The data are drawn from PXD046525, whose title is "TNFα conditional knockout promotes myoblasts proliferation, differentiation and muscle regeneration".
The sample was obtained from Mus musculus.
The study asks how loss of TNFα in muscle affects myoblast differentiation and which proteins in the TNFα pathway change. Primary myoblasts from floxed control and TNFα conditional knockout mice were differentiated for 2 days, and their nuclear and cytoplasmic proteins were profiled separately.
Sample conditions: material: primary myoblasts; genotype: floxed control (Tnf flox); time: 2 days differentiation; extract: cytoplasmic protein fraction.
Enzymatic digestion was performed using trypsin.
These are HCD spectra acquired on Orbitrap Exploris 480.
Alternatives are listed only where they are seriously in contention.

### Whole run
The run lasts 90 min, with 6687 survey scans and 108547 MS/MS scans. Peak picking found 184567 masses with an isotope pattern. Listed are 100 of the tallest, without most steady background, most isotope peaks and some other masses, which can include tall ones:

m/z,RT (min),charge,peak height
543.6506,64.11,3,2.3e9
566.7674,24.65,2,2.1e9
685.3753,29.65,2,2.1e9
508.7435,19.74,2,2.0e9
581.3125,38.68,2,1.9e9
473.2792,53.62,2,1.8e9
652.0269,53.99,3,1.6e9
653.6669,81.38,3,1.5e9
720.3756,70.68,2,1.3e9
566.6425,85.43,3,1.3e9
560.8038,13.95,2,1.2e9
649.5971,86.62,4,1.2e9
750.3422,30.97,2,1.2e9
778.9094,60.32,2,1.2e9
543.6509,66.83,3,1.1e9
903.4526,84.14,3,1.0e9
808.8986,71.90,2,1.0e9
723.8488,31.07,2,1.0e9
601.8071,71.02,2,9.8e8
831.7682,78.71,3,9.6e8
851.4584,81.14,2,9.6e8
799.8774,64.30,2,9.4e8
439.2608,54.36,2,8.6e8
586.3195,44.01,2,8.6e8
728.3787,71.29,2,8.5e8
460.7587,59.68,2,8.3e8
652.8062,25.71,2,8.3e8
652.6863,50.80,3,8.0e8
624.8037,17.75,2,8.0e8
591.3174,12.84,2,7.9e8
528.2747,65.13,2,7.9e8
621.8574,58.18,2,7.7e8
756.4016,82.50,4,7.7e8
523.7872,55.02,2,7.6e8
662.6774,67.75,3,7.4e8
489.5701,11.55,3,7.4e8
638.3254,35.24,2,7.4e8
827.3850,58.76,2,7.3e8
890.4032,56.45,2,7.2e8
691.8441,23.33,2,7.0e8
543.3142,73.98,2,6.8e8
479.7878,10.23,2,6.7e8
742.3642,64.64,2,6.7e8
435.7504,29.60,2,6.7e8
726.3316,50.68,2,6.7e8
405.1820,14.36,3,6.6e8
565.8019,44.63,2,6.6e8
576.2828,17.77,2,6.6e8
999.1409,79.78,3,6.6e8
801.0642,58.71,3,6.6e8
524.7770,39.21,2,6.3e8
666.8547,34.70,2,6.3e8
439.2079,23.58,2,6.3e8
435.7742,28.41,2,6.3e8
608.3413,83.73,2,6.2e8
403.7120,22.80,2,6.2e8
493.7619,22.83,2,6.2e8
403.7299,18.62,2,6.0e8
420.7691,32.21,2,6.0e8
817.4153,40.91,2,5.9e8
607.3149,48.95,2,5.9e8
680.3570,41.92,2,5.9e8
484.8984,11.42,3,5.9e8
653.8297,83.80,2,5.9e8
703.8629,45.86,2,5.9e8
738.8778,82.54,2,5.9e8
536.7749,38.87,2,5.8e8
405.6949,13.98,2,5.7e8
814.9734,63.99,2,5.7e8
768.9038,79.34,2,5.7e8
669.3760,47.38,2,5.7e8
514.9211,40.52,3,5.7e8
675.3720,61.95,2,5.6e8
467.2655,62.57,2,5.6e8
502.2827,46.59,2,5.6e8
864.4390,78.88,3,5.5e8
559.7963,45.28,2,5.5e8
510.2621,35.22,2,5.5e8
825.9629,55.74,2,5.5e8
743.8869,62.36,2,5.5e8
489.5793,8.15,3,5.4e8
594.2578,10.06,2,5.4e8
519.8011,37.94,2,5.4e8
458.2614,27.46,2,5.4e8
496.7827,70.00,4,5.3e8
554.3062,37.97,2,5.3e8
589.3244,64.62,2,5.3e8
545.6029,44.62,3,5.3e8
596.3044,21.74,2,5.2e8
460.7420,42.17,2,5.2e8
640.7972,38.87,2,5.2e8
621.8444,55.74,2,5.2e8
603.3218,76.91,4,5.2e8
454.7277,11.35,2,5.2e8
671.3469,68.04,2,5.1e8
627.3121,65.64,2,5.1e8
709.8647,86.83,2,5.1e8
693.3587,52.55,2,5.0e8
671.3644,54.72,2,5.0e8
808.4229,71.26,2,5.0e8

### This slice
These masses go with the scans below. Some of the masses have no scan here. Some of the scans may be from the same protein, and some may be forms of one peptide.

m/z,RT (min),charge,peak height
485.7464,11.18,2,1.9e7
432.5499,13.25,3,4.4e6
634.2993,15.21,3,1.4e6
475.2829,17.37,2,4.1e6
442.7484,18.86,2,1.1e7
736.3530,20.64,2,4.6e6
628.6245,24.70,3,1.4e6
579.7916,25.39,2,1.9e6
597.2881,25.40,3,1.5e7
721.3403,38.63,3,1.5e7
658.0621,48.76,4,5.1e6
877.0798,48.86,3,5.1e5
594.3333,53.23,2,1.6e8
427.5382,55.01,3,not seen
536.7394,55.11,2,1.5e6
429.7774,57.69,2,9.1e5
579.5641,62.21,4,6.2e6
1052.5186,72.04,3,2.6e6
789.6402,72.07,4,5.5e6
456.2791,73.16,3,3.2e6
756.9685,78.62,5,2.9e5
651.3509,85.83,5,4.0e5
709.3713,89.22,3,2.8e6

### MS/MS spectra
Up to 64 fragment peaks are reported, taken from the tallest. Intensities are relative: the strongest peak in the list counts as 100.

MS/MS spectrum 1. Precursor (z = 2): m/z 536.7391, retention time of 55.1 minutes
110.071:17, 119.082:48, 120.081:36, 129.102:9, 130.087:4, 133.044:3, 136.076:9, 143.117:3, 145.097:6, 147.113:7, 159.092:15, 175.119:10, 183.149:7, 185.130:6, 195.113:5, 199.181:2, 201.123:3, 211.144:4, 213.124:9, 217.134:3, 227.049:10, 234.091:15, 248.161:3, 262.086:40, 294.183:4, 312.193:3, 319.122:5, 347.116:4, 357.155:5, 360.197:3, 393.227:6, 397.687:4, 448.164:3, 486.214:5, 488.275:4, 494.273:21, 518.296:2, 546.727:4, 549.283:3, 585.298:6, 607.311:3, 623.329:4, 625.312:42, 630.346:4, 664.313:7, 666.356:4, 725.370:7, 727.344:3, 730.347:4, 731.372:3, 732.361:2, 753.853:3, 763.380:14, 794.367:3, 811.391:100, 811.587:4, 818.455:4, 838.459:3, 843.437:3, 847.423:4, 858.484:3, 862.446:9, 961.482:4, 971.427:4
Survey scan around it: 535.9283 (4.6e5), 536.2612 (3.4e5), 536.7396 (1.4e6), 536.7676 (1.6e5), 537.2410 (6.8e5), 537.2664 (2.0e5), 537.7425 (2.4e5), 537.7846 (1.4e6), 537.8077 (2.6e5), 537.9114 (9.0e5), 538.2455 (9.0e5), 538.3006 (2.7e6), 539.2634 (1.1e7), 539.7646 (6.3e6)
Ions assigned:
175.119	y_1
393.227	y_3
494.273	y_4
625.312	y_5
811.391	y_6
971.427	y_7
486.214	y_7^2+
262.086	b_2
448.164	b_3
607.311	y_5-H2O
794.367	y_6-NH3
397.687	y_6-NH3^2+
234.091	a_2
319.122	internal C[Carbamidomethyl]W-CO
347.116	internal C[Carbamidomethyl]W
120.081	Imm-F
133.044	Imm-C(cam)
159.092	Imm-W
Proposed sequence: TC[Carbamidomethyl]WMTAFR, 0.99
Protein: Growth factor receptor-bound protein 10 (Grb10, Q60760)

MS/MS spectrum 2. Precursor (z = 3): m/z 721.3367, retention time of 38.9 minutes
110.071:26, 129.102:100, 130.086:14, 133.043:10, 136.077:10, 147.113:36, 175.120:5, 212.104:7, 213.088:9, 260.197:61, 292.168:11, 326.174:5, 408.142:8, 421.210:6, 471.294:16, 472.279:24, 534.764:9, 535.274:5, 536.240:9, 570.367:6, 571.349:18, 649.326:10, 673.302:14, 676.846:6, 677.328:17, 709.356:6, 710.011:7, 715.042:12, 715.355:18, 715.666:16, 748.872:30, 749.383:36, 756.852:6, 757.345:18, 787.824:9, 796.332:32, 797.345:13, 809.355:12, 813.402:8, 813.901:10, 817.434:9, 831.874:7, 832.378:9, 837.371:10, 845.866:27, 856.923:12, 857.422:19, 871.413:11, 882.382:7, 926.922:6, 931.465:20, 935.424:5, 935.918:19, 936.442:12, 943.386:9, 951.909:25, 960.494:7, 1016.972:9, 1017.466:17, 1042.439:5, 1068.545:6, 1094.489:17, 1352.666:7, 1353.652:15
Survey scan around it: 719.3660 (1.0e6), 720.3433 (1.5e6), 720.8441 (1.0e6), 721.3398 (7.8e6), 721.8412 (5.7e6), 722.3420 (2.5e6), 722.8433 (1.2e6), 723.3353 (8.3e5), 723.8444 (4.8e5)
Ions assigned:
147.113	y_1
260.197	y_2
472.279	y_4
571.349	y_5
817.434	y_7
931.465	y_8
534.764	y_9^2+
1353.652	y_12
677.328	y_12^2+
757.345	y_13^2+
813.901	y_14^2+
871.413	y_15^2+
935.918	y_16^2+
1017.466	y_17^2+
292.168	b_2
421.210	b_3
536.240	b_4
649.326	b_5
809.355	b_6
1094.489	b_9
673.302	b_11^2+
796.332	b_13^2+
845.866	b_14^2+
951.909	b_16^2+
129.102	y_1-H2O
130.086	y_1-NH3
926.922	y_16-H2O^2+
787.824	b_13-NH3^2+
837.371	b_14-NH3^2+
943.386	b_16-NH3^2+
715.666	prec-NH3^3+
213.088	internal PN[Deamidated]
326.174	internal PN[Deamidated]I
408.142	internal YED
110.071	Imm-H
133.043	Imm-C(cam)
136.077	Imm-Y
Proposed sequence: KYEDIC[Carbamidomethyl]PSTHNMDVPN[Deamidated]IK, 0.99
Protein: Eukaryotic translation initiation factor 5A-1 (Eif5a, P63242) (or a close relative)

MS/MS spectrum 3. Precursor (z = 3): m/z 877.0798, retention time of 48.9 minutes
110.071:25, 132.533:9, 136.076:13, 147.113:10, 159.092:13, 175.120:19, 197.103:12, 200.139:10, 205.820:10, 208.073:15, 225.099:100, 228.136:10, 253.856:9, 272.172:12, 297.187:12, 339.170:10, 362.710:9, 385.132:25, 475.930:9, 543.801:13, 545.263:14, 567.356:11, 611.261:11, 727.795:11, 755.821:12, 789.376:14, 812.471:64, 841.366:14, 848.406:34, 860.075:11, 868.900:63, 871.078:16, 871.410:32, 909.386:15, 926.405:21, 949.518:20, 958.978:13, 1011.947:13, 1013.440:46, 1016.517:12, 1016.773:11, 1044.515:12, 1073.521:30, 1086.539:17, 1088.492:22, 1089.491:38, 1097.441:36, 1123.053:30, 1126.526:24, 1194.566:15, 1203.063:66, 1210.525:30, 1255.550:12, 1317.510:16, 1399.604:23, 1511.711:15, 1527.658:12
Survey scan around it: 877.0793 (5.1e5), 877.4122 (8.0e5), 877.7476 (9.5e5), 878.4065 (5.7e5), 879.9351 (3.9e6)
Ions assigned:
175.120	y_1
812.471	y_7
949.518	y_8
543.801	y_9^2+
1073.521	y_18^2+
1123.053	y_19^2+
1203.063	y_20^2+
225.099	b_2
385.132	b_3
909.386	b_15^2+
1194.566	y_20-NH3^2+
1013.440	b_17-NH3^2+
197.103	a_2
871.078	prec-H2O^3+
871.410	prec-NH3^3+
110.071	Imm-H
159.092	Imm-W
Proposed sequence: SHC[Carbamidomethyl]VDDNSWTLVEHHPQLGLER, 0.90
Protein: Growth factor receptor-bound protein 10 (Grb10, Q60760)

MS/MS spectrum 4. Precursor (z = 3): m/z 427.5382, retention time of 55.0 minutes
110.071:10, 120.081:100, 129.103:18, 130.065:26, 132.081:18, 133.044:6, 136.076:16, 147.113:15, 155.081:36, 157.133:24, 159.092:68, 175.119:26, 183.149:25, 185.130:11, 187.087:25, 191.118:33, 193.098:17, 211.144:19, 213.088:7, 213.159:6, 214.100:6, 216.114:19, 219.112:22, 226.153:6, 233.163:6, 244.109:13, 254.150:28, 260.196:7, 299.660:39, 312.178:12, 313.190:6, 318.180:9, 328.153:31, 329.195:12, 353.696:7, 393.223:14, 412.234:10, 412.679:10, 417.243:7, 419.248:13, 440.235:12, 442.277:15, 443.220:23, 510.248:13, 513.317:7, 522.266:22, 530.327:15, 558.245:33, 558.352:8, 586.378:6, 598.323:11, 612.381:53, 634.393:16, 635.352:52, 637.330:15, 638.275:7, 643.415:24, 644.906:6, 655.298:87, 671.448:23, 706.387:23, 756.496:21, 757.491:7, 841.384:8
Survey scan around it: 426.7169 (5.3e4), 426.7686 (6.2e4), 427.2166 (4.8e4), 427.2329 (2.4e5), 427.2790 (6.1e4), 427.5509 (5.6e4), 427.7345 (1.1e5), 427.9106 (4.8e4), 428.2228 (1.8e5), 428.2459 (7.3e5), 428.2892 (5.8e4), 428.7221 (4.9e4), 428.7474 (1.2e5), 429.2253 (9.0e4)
Ions assigned:
175.119	y_1
312.178	y_2
443.220	y_3
558.245	y_4
655.298	y_5
328.153	y_5^2+
841.384	y_6
155.081	b_2
254.150	b_3
638.275	y_5-NH3
412.679	y_6-NH3^2+
226.153	a_3
110.071	Imm-H
159.092	Imm-W
Proposed sequence: PGVWWPDMHR, 0.99
Protein: Xaa-Pro dipeptidase (Pepd, Q11136)

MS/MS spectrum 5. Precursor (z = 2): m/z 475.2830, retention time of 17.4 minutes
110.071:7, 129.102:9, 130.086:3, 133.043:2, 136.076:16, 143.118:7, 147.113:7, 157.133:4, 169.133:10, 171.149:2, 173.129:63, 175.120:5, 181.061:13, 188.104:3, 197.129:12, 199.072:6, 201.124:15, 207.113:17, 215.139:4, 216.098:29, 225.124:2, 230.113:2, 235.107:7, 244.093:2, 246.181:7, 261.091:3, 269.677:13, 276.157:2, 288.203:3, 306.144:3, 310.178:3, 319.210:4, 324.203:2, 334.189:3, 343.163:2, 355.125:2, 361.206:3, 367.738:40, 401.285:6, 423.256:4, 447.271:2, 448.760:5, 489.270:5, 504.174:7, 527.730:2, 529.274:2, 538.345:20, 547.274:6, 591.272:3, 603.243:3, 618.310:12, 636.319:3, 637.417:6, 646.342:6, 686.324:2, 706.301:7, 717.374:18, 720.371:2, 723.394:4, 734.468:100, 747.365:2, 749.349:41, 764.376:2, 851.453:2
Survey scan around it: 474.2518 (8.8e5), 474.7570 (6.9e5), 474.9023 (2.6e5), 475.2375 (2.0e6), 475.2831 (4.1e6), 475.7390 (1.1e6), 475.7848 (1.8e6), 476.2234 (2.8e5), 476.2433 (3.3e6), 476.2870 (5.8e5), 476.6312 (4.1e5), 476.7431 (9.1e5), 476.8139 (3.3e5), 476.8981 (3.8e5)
Ions assigned:
175.120	y_1
288.203	y_2
401.285	y_3
538.345	y_4
269.677	y_4^2+
637.417	y_5
319.210	y_5^2+
734.468	y_6
367.738	y_6^2+
216.098	b_2
423.256	y_7-NH3^2+
199.072	b_2-NH3
188.104	a_2
169.133	internal PV-CO
197.129	internal PV
334.189	internal PVH
447.271	internal PVHI
110.071	Imm-H
Proposed sequence: SQPVHILR, 0.99
Protein: Growth factor receptor-bound protein 10 (Grb10, Q60760)
Likely also present: AYAVGDVEK, charge 2, m/z 476.24; its peaks: y_1 147.113, b_2 235.107, y_2 276.157, b_3 306.144, y_5 547.274, y_6 646.342, y_7 717.374

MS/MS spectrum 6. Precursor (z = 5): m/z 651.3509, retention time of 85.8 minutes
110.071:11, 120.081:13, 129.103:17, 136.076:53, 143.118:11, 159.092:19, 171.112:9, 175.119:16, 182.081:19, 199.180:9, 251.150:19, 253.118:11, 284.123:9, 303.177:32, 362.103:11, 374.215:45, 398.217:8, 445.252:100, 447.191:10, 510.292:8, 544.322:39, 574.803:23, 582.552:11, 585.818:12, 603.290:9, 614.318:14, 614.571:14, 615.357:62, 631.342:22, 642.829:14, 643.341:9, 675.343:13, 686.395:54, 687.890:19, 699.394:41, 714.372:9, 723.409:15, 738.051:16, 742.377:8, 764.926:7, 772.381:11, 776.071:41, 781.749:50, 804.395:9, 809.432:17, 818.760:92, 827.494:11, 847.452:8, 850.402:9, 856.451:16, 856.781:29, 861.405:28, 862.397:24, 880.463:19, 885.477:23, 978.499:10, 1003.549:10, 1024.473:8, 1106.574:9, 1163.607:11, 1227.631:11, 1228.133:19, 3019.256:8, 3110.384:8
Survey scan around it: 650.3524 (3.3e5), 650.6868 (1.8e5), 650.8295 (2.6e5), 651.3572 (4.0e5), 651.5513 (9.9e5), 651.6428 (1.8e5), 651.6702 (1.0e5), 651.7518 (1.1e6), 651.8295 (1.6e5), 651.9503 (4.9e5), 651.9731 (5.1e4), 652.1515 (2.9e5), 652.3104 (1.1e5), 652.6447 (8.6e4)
Ions assigned:
175.119	y_1
303.177	y_3
374.215	y_4
445.252	y_5
544.322	y_6
615.357	y_7
686.395	y_8
804.395	y_16^2+
251.150	b_2
398.217	b_3
574.803	b_9^2+
631.342	b_10^2+
687.890	b_11^2+
723.409	b_12^2+
714.372	b_18^3+
1106.574	b_19^2+
738.051	b_19^3+
1163.607	b_20^2+
776.071	b_20^3+
1227.631	b_21^2+
818.760	b_21^3+
856.451	b_22^3+
764.926	b_13-H2O^2+
143.118	internal AV-CO
171.112	internal AV
110.071	Imm-H
120.081	Imm-F
136.076	Imm-Y
159.092	Imm-W
856.781	b_22^3+ iso1
1228.133	b_21^2+ iso1
Proposed sequence: IHFHTLVYHILATVDGHWANQLAAVAAGAR, 0.99
Protein: ADP-dependent glucokinase (Adpgk, Q8VDL4)
Likely also present: GPELLTM[Oxidation]WFGESEANVR, charge 3, m/z 651.31; its peaks: b_3 284.123, b_5 510.292, y_6 675.343, y_8 861.405

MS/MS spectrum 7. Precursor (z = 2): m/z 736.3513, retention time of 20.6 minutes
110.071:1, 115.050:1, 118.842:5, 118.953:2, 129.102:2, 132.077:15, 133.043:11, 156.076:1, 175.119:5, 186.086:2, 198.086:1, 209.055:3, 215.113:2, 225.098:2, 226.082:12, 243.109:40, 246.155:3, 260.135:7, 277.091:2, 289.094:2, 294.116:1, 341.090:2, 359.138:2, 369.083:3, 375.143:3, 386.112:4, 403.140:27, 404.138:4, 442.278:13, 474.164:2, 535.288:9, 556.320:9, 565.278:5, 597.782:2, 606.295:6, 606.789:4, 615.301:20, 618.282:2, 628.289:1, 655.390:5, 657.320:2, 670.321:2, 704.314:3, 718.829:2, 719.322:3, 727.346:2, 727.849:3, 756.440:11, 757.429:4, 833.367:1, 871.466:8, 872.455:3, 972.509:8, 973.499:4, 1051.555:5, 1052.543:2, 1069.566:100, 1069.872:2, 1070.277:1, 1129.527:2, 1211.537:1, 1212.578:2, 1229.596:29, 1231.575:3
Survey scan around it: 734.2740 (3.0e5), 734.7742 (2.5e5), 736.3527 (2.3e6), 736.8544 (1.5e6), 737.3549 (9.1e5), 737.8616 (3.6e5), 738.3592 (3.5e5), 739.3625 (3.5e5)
Ions assigned:
175.119	y_1
246.155	y_2
442.278	y_4
556.320	y_5
655.390	y_6
756.440	y_7
871.466	y_8
972.509	y_9
1069.566	y_10
535.288	y_10^2+
1229.596	y_11
615.301	y_11^2+
243.109	b_2
403.140	b_3
1051.555	y_10-H2O
1052.543	y_10-NH3
1212.578	y_11-NH3
606.295	y_11-H2O^2+
606.789	y_11-NH3^2+
670.321	y_12-H2O^2+
225.098	b_2-H2O
226.082	b_2-NH3
386.112	b_3-NH3
215.113	a_2
375.143	a_3
727.346	prec-H2O^2+
359.138	internal C[Carbamidomethyl]PT
474.164	internal C[Carbamidomethyl]PTD
133.043	Imm-C(cam)
727.849	prec-H2O^2+ iso1
Proposed sequence: NQC[Carbamidomethyl]PTDTVNPVAR, 0.99
Protein: Growth factor receptor-bound protein 10 (Grb10, Q60760)

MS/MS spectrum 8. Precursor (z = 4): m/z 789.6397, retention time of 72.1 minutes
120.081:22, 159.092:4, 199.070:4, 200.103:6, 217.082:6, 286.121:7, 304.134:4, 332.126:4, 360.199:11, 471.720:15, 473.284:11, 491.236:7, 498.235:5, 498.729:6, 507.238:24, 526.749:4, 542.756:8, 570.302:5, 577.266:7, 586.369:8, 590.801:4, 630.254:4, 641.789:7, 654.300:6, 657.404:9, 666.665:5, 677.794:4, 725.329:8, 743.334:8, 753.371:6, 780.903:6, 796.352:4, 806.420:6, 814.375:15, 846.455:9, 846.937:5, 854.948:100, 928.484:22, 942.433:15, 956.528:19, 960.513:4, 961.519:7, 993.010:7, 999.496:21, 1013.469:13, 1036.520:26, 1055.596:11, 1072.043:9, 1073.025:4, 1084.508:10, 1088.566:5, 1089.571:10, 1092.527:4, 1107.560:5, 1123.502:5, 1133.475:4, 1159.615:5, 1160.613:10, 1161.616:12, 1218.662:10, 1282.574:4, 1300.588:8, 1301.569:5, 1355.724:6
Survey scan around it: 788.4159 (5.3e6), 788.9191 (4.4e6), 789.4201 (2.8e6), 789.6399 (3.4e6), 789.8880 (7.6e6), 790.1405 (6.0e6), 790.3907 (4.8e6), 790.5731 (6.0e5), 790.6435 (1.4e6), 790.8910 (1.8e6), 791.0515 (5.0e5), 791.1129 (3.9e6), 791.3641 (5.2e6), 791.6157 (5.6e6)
Ions assigned:
360.199	y_3
473.284	y_4
586.369	y_5
657.404	y_6
956.528	y_10
1055.596	y_11
1218.662	y_12
1355.724	y_13
806.420	y_16^2+
854.948	y_17^2+
570.302	y_17^3+
928.484	y_18^2+
993.010	y_19^2+
1036.520	y_20^2+
1072.043	y_21^2+
1107.560	y_22^2+
630.254	b_5
743.334	b_6
814.375	b_7
942.433	b_8
471.720	b_8^2+
1013.469	b_9
507.238	b_9^2+
1084.508	b_10
542.756	b_10^2+
1300.588	b_12
725.329	b_6-H2O
498.235	b_9-H2O^2+
498.729	b_9-NH3^2+
577.266	b_11-H2O^2+
1282.574	b_12-H2O
641.789	b_12-H2O^2+
199.070	internal SE-H2O
200.103	internal AQ
217.082	internal SE
491.236	internal PGAQH
654.300	internal PGAQHY
120.081	Imm-F
Proposed sequence: ETFHDIAQAASEFPGAQHYVGGNAALIGQR, 0.99
Protein: ADP-dependent glucokinase (Adpgk, Q8VDL4)

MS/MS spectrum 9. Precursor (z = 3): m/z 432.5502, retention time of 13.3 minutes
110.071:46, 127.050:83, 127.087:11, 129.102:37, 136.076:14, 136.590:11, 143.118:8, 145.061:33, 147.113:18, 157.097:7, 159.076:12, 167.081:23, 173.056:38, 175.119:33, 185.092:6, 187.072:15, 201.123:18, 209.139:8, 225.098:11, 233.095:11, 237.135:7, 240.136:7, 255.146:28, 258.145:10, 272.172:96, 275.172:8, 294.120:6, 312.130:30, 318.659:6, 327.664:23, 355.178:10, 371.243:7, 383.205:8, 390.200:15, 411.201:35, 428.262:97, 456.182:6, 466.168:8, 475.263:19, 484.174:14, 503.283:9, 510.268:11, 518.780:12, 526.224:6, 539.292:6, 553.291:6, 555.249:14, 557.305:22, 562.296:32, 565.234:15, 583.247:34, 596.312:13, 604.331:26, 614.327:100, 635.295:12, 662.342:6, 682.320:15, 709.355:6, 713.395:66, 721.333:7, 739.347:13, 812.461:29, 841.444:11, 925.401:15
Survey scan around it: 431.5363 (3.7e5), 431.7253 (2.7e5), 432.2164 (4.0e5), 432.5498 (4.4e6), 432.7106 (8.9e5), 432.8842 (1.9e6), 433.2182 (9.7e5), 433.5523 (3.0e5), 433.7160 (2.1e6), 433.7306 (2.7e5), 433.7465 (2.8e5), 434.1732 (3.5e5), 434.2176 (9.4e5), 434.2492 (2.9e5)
Ions assigned:
175.119	y_1
272.172	y_2
136.590	y_2^2+
371.243	y_3
428.262	y_4
557.305	y_5
614.327	y_6
713.395	y_7
812.461	y_8
475.263	y_9^2+
518.780	y_10^2+
562.296	y_11^2+
173.056	b_2
484.174	b_5
583.247	b_6
682.320	b_7
925.401	b_10
255.146	y_2-NH3
539.292	y_5-H2O
596.312	y_6-H2O
510.268	y_10-NH3^2+
553.291	y_11-H2O^2+
466.168	b_5-H2O
565.234	b_6-H2O
721.333	b_8-H2O
145.061	a_2
456.182	a_5
555.249	a_6
129.102	internal VG-CO
157.097	internal VG
159.076	internal GE-CO
187.072	internal GE
209.139	internal HV-CO
225.098	internal SH
237.135	internal HV
294.120	internal SSH-H2O
312.130	internal SSH
411.201	internal SSHV
110.071	Imm-H
Proposed sequence: GDSSHVVGEGVPR, 0.99
Protein: Biogenesis of lysosome-related organelles complex 1 subunit 4 (Bloc1s4, Q8VED2)

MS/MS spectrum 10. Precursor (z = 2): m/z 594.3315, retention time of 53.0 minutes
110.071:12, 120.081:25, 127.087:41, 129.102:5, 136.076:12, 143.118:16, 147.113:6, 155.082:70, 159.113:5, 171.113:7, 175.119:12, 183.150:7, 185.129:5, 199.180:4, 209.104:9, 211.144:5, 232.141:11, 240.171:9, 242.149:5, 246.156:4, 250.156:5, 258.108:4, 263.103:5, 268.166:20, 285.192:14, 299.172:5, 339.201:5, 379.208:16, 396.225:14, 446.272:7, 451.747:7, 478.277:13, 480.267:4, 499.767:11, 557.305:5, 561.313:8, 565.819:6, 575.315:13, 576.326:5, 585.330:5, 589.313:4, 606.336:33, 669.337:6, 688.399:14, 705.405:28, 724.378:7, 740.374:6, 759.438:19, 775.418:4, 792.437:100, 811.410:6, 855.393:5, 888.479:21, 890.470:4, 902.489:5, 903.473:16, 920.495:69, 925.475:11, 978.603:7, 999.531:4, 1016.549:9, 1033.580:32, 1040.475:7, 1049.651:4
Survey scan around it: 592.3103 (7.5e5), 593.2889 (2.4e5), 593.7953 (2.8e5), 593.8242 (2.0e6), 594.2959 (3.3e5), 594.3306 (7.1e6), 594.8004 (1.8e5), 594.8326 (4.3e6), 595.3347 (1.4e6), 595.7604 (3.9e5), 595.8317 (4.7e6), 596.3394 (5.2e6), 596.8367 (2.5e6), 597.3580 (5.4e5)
Ions assigned:
175.119	y_1
232.141	y_2
379.208	y_3
478.277	y_4
606.336	y_5
705.405	y_6
792.437	y_7
920.495	y_8
1033.580	y_9
565.819	y_10^2+
155.082	b_2
268.166	b_3
396.225	b_4
589.313	y_5-NH3
775.418	y_7-NH3
902.489	y_8-H2O
903.473	y_8-NH3
451.747	y_8-H2O^2+
1016.549	y_9-NH3
557.305	y_10-NH3^2+
250.156	b_3-H2O
127.087	a_2
240.171	a_3
585.330	prec-H2O^2+
183.150	internal PL-CO
211.144	internal PL
242.149	internal LQ
339.201	internal PLQ
120.081	Imm-F
Proposed sequence: GPLQSVQVFGR, 0.99
Protein: Small ribosomal subunit protein uS9 (Rps16, P14131)
Likely also present: FDNSYSLWR, charge 2, m/z 594.28; its peaks: b_2 263.103, y_4 561.313, y_5 724.378, y_6 811.410, y_8 1040.475

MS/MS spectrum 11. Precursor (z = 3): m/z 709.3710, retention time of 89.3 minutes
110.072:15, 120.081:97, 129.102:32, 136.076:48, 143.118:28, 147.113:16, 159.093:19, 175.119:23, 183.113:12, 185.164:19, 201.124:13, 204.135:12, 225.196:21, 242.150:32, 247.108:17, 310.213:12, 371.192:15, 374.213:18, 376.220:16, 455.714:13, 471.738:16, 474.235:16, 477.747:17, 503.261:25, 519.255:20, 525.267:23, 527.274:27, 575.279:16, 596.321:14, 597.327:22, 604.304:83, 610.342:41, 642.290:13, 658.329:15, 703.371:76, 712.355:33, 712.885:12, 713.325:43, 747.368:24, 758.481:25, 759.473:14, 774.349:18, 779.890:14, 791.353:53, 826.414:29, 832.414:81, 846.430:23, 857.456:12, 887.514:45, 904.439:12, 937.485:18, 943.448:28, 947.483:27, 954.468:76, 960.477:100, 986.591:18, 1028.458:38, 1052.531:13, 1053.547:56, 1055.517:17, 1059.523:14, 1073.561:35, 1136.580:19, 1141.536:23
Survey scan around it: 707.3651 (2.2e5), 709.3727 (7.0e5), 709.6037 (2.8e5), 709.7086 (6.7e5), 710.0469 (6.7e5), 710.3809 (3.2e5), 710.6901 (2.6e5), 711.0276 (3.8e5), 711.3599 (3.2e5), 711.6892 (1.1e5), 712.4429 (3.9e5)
Ions assigned:
175.119	y_1
374.213	y_3
503.261	y_4
604.304	y_5
703.371	y_6
832.414	y_7
960.477	y_8
1073.561	y_9
525.267	b_5
713.325	b_7
826.414	b_8
954.468	b_9
1053.547	b_10
943.448	y_8-NH3
471.738	y_8-H2O^2+
371.192	internal LQE
642.290	internal PDLQGM
Proposed sequence: APDLQGMLQVLQEVTEAQR, 0.99
Protein: Tripartite motif-containing 12C (Trim12c, D3Z3L3)

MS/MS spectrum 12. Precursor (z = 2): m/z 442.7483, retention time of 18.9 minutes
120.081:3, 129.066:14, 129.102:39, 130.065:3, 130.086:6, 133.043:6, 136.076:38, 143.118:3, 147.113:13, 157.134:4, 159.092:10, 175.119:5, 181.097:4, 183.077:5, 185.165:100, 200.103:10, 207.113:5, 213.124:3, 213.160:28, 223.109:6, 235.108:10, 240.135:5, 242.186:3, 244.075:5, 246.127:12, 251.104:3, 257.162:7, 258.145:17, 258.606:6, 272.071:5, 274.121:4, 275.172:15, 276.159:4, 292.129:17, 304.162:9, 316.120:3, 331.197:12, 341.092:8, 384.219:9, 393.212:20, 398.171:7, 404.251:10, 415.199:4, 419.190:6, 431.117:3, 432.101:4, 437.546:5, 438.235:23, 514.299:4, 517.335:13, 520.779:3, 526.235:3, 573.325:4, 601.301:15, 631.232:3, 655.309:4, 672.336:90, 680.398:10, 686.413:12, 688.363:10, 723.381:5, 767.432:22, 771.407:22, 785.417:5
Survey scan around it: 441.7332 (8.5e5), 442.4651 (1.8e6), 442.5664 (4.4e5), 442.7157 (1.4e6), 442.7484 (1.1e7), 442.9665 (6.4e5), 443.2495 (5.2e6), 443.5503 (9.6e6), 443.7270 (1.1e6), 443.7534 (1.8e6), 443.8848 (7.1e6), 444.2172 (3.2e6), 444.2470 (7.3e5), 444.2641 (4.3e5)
Ions assigned:
147.113	y_1
275.172	y_2
438.235	y_3
601.301	y_4
672.336	y_5
771.407	y_6
213.160	b_2
129.102	y_1-H2O
130.086	y_1-NH3
257.162	y_2-H2O
258.145	y_2-NH3
655.309	y_5-NH3
185.165	a_2
207.113	internal AY-CO
235.108	internal AY
292.129	internal YQ
398.171	internal AYY
136.076	Imm-Y
Proposed sequence: LVAYYQK, 0.99
Protein: Small ribosomal subunit protein uS9 (Rps16, P14131)

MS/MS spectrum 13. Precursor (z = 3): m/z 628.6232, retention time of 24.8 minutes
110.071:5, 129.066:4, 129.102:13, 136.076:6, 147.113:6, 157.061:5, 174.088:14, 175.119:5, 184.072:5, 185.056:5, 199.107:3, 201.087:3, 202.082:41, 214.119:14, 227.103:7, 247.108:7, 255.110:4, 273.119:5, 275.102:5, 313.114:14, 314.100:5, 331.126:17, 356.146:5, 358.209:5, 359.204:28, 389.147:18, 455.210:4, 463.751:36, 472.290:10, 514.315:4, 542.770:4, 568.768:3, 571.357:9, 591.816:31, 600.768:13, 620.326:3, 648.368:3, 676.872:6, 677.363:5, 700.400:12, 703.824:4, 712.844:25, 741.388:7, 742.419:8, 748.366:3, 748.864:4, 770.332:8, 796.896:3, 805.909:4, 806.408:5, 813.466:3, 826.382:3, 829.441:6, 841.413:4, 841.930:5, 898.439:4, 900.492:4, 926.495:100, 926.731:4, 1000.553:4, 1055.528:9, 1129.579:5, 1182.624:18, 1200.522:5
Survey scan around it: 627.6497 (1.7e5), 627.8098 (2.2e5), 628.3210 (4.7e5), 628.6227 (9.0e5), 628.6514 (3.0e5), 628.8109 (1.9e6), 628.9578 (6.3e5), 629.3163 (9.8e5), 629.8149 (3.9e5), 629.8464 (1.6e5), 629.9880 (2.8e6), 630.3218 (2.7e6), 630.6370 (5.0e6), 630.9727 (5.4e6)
Ions assigned:
147.113	y_1
358.209	y_3
542.770	y_9^2+
712.844	y_12^2+
748.366	y_13^2+
275.102	b_2
389.147	b_3
129.102	y_1-H2O
247.108	a_2
110.071	Imm-H
136.076	Imm-Y
748.864	y_13^2+ iso1
Proposed sequence: [Gln->pyro-Glu]-QYNAPNEHGMC[Carbamidomethyl]IKPNK, 0.90
Protein: Growth factor receptor-bound protein 10 (Grb10, Q60760)

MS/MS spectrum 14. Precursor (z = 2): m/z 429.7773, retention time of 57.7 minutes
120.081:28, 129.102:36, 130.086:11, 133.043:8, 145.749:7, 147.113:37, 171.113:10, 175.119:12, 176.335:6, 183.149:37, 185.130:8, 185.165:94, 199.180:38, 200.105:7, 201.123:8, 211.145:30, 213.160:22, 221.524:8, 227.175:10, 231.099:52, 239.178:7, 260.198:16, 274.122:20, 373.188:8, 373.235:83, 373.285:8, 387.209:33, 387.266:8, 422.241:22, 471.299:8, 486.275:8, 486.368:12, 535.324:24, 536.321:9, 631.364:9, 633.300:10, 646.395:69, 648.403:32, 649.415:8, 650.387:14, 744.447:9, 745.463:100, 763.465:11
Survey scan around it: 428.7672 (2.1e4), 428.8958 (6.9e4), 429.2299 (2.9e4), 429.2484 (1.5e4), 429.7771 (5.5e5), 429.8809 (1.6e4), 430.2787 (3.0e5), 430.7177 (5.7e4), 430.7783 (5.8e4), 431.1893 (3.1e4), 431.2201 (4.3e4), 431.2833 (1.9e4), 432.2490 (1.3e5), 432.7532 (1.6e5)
Ions assigned:
147.113	y_1
260.198	y_2
373.285	y_3
486.368	y_4
646.395	y_5
745.463	y_6
373.235	y_6^2+
213.160	b_2
373.188	b_3
486.275	b_4
129.102	y_1-H2O
130.086	y_1-NH3
185.165	a_2
199.180	internal LL-CO
227.175	internal LL
274.122	internal C[Carbamidomethyl]L
387.209	internal C[Carbamidomethyl]LL
133.043	Imm-C(cam)
Proposed sequence: LVC[Carbamidomethyl]LLIK, 0.85; IVC[Carbamidomethyl]LILK, 0.10
Leucine and isoleucine cannot be told apart here.
Protein: Protein TANC1 (Tanc1, Q0VGY8) (or a close relative)

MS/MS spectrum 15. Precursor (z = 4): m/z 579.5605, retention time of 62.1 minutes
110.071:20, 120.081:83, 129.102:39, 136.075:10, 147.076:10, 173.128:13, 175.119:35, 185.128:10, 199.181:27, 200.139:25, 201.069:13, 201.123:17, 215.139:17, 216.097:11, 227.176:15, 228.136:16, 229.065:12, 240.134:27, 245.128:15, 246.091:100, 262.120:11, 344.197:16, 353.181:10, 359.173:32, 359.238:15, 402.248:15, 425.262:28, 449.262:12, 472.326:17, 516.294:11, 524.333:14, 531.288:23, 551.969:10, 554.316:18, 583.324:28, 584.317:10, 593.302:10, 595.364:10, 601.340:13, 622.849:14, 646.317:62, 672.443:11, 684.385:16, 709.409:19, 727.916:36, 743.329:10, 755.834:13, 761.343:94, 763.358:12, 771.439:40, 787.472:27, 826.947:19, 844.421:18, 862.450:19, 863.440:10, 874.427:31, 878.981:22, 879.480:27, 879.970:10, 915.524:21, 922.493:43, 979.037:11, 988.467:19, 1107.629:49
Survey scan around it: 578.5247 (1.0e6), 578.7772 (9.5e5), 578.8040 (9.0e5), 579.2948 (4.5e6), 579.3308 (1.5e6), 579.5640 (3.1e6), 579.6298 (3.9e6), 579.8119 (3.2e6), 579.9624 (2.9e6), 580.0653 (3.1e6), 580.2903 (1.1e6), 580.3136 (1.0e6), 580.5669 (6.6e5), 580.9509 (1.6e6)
Ions assigned:
175.119	y_1
425.262	y_3
524.333	y_4
595.364	y_5
709.409	y_6
1107.629	y_10
554.316	y_10^2+
622.849	y_11^2+
727.916	y_13^2+
771.439	y_14^2+
878.981	y_16^2+
922.493	y_17^2+
979.037	y_18^2+
246.091	b_2
359.173	b_3
646.317	b_6
826.947	y_15-NH3^2+
229.065	b_2-NH3
110.071	Imm-H
879.480	y_16^2+ iso1
Proposed sequence: MNILSSQSPLHPSTLNAVIHR, 0.90
Protein: Growth factor receptor-bound protein 10 (Grb10, Q60760)
Likely also present: EKPFVFNLDDENIR, charge 3, m/z 579.29; its peaks: y_3 402.248, y_4 531.288, y_6 761.343, b_7 862.450, y_7 874.427, y_8 988.467

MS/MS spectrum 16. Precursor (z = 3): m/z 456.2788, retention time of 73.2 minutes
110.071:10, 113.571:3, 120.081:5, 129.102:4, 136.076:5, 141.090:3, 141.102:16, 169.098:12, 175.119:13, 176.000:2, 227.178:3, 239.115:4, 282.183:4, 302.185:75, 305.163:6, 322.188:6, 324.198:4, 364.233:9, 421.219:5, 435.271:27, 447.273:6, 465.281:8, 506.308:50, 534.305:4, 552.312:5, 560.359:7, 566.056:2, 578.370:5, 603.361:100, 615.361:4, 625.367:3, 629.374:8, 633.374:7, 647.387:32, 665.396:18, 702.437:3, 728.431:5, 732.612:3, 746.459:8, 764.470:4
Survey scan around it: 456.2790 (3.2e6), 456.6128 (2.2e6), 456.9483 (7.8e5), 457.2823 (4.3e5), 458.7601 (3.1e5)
Ions assigned:
175.119	y_1
322.188	y_2
435.271	y_3
506.308	y_4
603.361	y_5
302.185	y_5^2+
702.437	y_6
227.178	b_2
364.233	b_3
465.281	b_4
578.370	b_5
665.396	b_6
764.470	b_7
305.163	y_2-NH3
447.273	b_4-H2O
560.359	b_5-H2O
647.387	b_6-H2O
324.198	b_6-H2O^2+
746.459	b_7-H2O
141.102	internal PA-CO
169.098	internal PA
239.115	internal HT
282.183	internal PAL
110.071	Imm-H
120.081	Imm-F
Proposed sequence: LLHTISVPALFR, 0.99
Protein: Biogenesis of lysosome-related organelles complex 1 subunit 4 (Bloc1s4, Q8VED2)

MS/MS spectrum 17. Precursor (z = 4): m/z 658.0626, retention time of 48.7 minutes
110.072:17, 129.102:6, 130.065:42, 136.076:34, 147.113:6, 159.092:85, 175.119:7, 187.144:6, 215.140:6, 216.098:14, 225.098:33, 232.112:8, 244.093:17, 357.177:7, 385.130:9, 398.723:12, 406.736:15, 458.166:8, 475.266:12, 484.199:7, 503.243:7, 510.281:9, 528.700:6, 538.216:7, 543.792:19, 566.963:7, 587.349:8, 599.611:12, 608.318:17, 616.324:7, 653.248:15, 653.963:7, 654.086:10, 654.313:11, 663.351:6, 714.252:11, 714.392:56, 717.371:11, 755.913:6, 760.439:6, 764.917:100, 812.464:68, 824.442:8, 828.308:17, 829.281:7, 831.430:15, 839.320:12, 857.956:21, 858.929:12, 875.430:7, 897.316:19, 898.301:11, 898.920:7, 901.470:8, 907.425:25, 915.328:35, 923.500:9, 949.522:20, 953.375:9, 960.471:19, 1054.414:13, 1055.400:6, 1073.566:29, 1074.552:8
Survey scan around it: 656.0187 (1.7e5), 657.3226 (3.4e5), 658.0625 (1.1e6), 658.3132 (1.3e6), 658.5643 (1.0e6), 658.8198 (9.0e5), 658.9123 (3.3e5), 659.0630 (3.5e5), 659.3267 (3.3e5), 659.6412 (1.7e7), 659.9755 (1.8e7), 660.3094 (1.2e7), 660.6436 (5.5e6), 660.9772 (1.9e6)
The same neutral mass as scan 3, at another charge and at about the same time. The peaks in common include scan 3's b_2, b_3, y_1, y_7, y_8 and y_9^2+.
Ions assigned:
175.119	y_1
587.349	y_5
812.464	y_7
406.736	y_7^2+
949.522	y_8
475.266	y_8^2+
543.792	y_9^2+
608.318	y_10^2+
714.392	y_12^2+
764.917	y_13^2+
510.281	y_13^3+
857.956	y_14^2+
901.470	y_15^2+
225.098	b_2
385.130	b_3
484.199	b_4
714.252	b_6
915.328	b_8
458.166	b_8^2+
755.913	y_13-H2O^2+
897.316	b_8-H2O
898.301	b_8-NH3
187.144	internal TL-CO
215.140	internal TL
110.072	Imm-H
159.092	Imm-W
Proposed sequence: SHC[Carbamidomethyl]VDDNSWTLVEHHPQLGLER, 0.99
Protein: Growth factor receptor-bound protein 10 (Grb10, Q60760)

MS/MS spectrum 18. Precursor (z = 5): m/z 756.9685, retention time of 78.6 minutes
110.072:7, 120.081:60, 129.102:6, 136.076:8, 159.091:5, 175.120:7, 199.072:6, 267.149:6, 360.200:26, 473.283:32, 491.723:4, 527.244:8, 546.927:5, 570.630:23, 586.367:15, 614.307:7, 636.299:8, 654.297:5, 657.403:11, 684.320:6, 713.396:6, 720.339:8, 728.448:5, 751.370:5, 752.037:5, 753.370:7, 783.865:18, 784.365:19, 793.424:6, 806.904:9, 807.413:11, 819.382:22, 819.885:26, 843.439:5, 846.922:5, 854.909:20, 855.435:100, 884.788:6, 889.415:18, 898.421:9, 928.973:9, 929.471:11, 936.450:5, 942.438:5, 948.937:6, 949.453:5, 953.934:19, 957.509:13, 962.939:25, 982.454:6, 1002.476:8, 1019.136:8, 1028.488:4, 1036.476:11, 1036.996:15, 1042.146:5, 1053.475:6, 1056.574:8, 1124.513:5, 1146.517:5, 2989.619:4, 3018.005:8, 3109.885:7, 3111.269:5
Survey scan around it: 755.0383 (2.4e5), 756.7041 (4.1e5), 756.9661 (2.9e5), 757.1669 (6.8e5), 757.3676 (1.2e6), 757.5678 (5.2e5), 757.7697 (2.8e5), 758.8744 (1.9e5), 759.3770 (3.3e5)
Compared with scan 8, this peptide measures about 625.28 Da heavier. The peaks in common include scan 8's y_3, y_4, y_5 and y_6.
Ions assigned:
175.120	y_1
360.200	y_3
473.283	y_4
586.367	y_5
657.403	y_6
728.448	y_7
957.509	y_10
1056.574	y_11
806.904	y_16^2+
855.435	y_17^2+
570.630	y_17^3+
928.973	y_18^2+
1036.996	y_20^2+
1002.476	b_8
684.320	b_11^2+
783.865	b_13^2+
819.382	b_14^2+
854.909	b_15^2+
898.421	b_16^2+
962.939	b_17^2+
1036.476	b_18^2+
1042.146	b_29^3+
846.922	y_17-NH3^2+
1028.488	y_20-NH3^2+
889.415	b_16-H2O^2+
953.934	b_17-H2O^2+
267.149	a_2
753.370	prec-H2O^5+
654.297	internal PGAQHY
110.072	Imm-H
120.081	Imm-F
136.076	Imm-Y
784.365	b_13^2+ iso1
807.413	y_16^2+ iso1
819.885	b_14^2+ iso1
929.471	y_18^2+ iso1
Proposed sequence: FFSDKETFHDIAQAASEFPGAQHYVGGN[Deamidated]AALIGQR, 0.95
Protein: ADP-dependent glucokinase (Adpgk, Q8VDL4)

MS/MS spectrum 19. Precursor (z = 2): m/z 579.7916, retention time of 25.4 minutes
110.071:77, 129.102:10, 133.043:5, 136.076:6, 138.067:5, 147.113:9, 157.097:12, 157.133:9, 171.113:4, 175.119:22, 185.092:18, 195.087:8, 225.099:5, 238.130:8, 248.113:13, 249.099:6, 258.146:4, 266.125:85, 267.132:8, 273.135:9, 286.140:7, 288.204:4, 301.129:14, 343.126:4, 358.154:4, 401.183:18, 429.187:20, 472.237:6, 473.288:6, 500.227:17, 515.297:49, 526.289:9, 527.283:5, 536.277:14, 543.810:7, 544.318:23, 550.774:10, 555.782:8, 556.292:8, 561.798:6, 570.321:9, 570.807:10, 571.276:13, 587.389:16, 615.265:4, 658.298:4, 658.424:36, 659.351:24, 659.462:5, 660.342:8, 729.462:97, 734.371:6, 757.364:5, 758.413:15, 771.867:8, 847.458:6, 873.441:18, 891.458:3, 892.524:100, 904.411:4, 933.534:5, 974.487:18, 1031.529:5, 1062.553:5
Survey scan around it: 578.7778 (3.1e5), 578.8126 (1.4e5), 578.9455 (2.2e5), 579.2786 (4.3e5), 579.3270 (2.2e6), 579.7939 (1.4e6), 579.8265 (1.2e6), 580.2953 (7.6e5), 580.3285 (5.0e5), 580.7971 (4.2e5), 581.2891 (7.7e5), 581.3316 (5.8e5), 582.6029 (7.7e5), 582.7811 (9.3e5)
Ions assigned: no ion series assigned
Proposed sequence: no reliable match
Seems to contain ions of: AGHYAASVIIR, charge 2, m/z 579.33; its peaks: y_1 175.119, b_3 266.125, y_2 288.204, b_4 429.187, b_5 500.227, y_5 587.389, b_7 658.298, y_6 658.424, y_7 729.462, b_8 757.364, y_8 892.524

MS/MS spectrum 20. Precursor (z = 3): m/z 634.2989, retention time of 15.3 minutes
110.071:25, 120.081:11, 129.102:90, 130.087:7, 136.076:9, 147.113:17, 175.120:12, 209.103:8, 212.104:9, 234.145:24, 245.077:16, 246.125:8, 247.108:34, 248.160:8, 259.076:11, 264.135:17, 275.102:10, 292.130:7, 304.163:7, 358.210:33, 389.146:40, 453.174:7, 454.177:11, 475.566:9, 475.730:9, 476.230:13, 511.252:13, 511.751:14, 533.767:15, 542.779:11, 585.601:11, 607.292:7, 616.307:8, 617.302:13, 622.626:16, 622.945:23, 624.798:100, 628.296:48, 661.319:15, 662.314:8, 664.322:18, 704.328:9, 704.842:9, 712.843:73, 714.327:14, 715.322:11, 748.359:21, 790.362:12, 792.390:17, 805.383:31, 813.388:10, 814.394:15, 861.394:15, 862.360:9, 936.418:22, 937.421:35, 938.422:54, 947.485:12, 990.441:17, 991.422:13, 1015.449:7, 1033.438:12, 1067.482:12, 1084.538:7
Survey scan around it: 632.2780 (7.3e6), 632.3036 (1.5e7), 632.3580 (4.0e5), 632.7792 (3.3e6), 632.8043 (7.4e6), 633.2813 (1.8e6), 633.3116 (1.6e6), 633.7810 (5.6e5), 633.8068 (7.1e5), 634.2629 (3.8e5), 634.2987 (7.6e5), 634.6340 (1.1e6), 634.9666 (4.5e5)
Relative to scan 13, the neutral mass is about 17.03 Da heavier. Shared peaks include that scan's y_1, y_3, y_9^2+, y_12^2+ and y_13^2+. Shifted by that mass: that scan's b_2 to 292.130.
Ions assigned:
147.113	y_1
358.210	y_3
947.485	y_8
1084.538	y_9
542.779	y_9^2+
607.292	y_10^2+
664.322	y_11^2+
712.843	y_12^2+
748.359	y_13^2+
805.383	y_14^2+
292.130	b_2
129.102	y_1-H2O
130.087	y_1-NH3
704.328	y_12-NH3^2+
275.102	b_2-NH3
389.146	b_3-NH3
264.135	a_2
628.296	prec-H2O^3+
110.071	Imm-H
136.076	Imm-Y
Proposed sequence: QYNAPNEHGMC[Carbamidomethyl]IKPNK, 0.99
Protein: Growth factor receptor-bound protein 10 (Grb10, Q60760)

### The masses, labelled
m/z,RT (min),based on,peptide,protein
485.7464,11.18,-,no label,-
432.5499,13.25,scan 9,GDSSHVVGEGVPR,Bloc1s4
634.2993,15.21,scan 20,QYNAPNEHGMC[Carbamidomethyl]IKPNK,Grb10
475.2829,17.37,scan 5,SQPVHILR,Grb10
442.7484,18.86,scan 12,LVAYYQK,Rps16
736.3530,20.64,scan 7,NQC[Carbamidomethyl]PTDTVNPVAR,Grb10
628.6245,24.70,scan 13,[Gln->pyro-Glu]-QYNAPNEHGMC[Carbamidomethyl]IKPNK,Grb10
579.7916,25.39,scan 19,no label,-
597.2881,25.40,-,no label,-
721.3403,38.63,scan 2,KYEDIC[Carbamidomethyl]PSTHNMDVPN[Deamidated]IK,Eif5a (or a close relative)
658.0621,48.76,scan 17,SHC[Carbamidomethyl]VDDNSWTLVEHHPQLGLER,Grb10
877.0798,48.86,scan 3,SHC[Carbamidomethyl]VDDNSWTLVEHHPQLGLER,Grb10
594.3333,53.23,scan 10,GPLQSVQVFGR,Rps16
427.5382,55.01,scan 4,PGVWWPDMHR,Pepd
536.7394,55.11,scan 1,TC[Carbamidomethyl]WMTAFR,Grb10
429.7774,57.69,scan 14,LVC[Carbamidomethyl]LLIK,Tanc1 (or a close relative)
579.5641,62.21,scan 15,MNILSSQSPLHPSTLNAVIHR,Grb10
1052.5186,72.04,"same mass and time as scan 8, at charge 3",ETFHDIAQAASEFPGAQHYVGGNAALIGQR,Adpgk
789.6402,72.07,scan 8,ETFHDIAQAASEFPGAQHYVGGNAALIGQR,Adpgk
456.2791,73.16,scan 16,LLHTISVPALFR,Bloc1s4
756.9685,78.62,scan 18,FFSDKETFHDIAQAASEFPGAQHYVGGN[Deamidated]AALIGQR,Adpgk
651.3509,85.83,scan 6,IHFHTLVYHILATVDGHWANQLAAVAAGAR,Adpgk
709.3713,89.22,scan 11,APDLQGMLQVLQEVTEAQR,Trim12c

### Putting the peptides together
- Scans 1, 3, 5, 7, 13, 15, 17 and 20: 6 peptides of Growth factor receptor-bound protein 10 (Grb10, Q60760). These scans cover residues 58-65, 171-183, 229-250, 381-396, 416-423 and 496-516 of its 621 residues.
- Scans 6, 8 and 18: 3 peptides of ADP-dependent glucokinase (Adpgk, Q8VDL4). These scans cover residues 132-166 and 379-408 of its 496 residues.
- Scans 9 and 16: 2 peptides of Biogenesis of lysosome-related organelles complex 1 subunit 4 (Bloc1s4, Q8VED2). These scans cover residues 107-119 and 172-183 of its 215 residues.
- Scans 10 and 12: 2 peptides of Small ribosomal subunit protein uS9 (Rps16, P14131). These scans cover residues 5-15 and 92-98 of its 146 residues.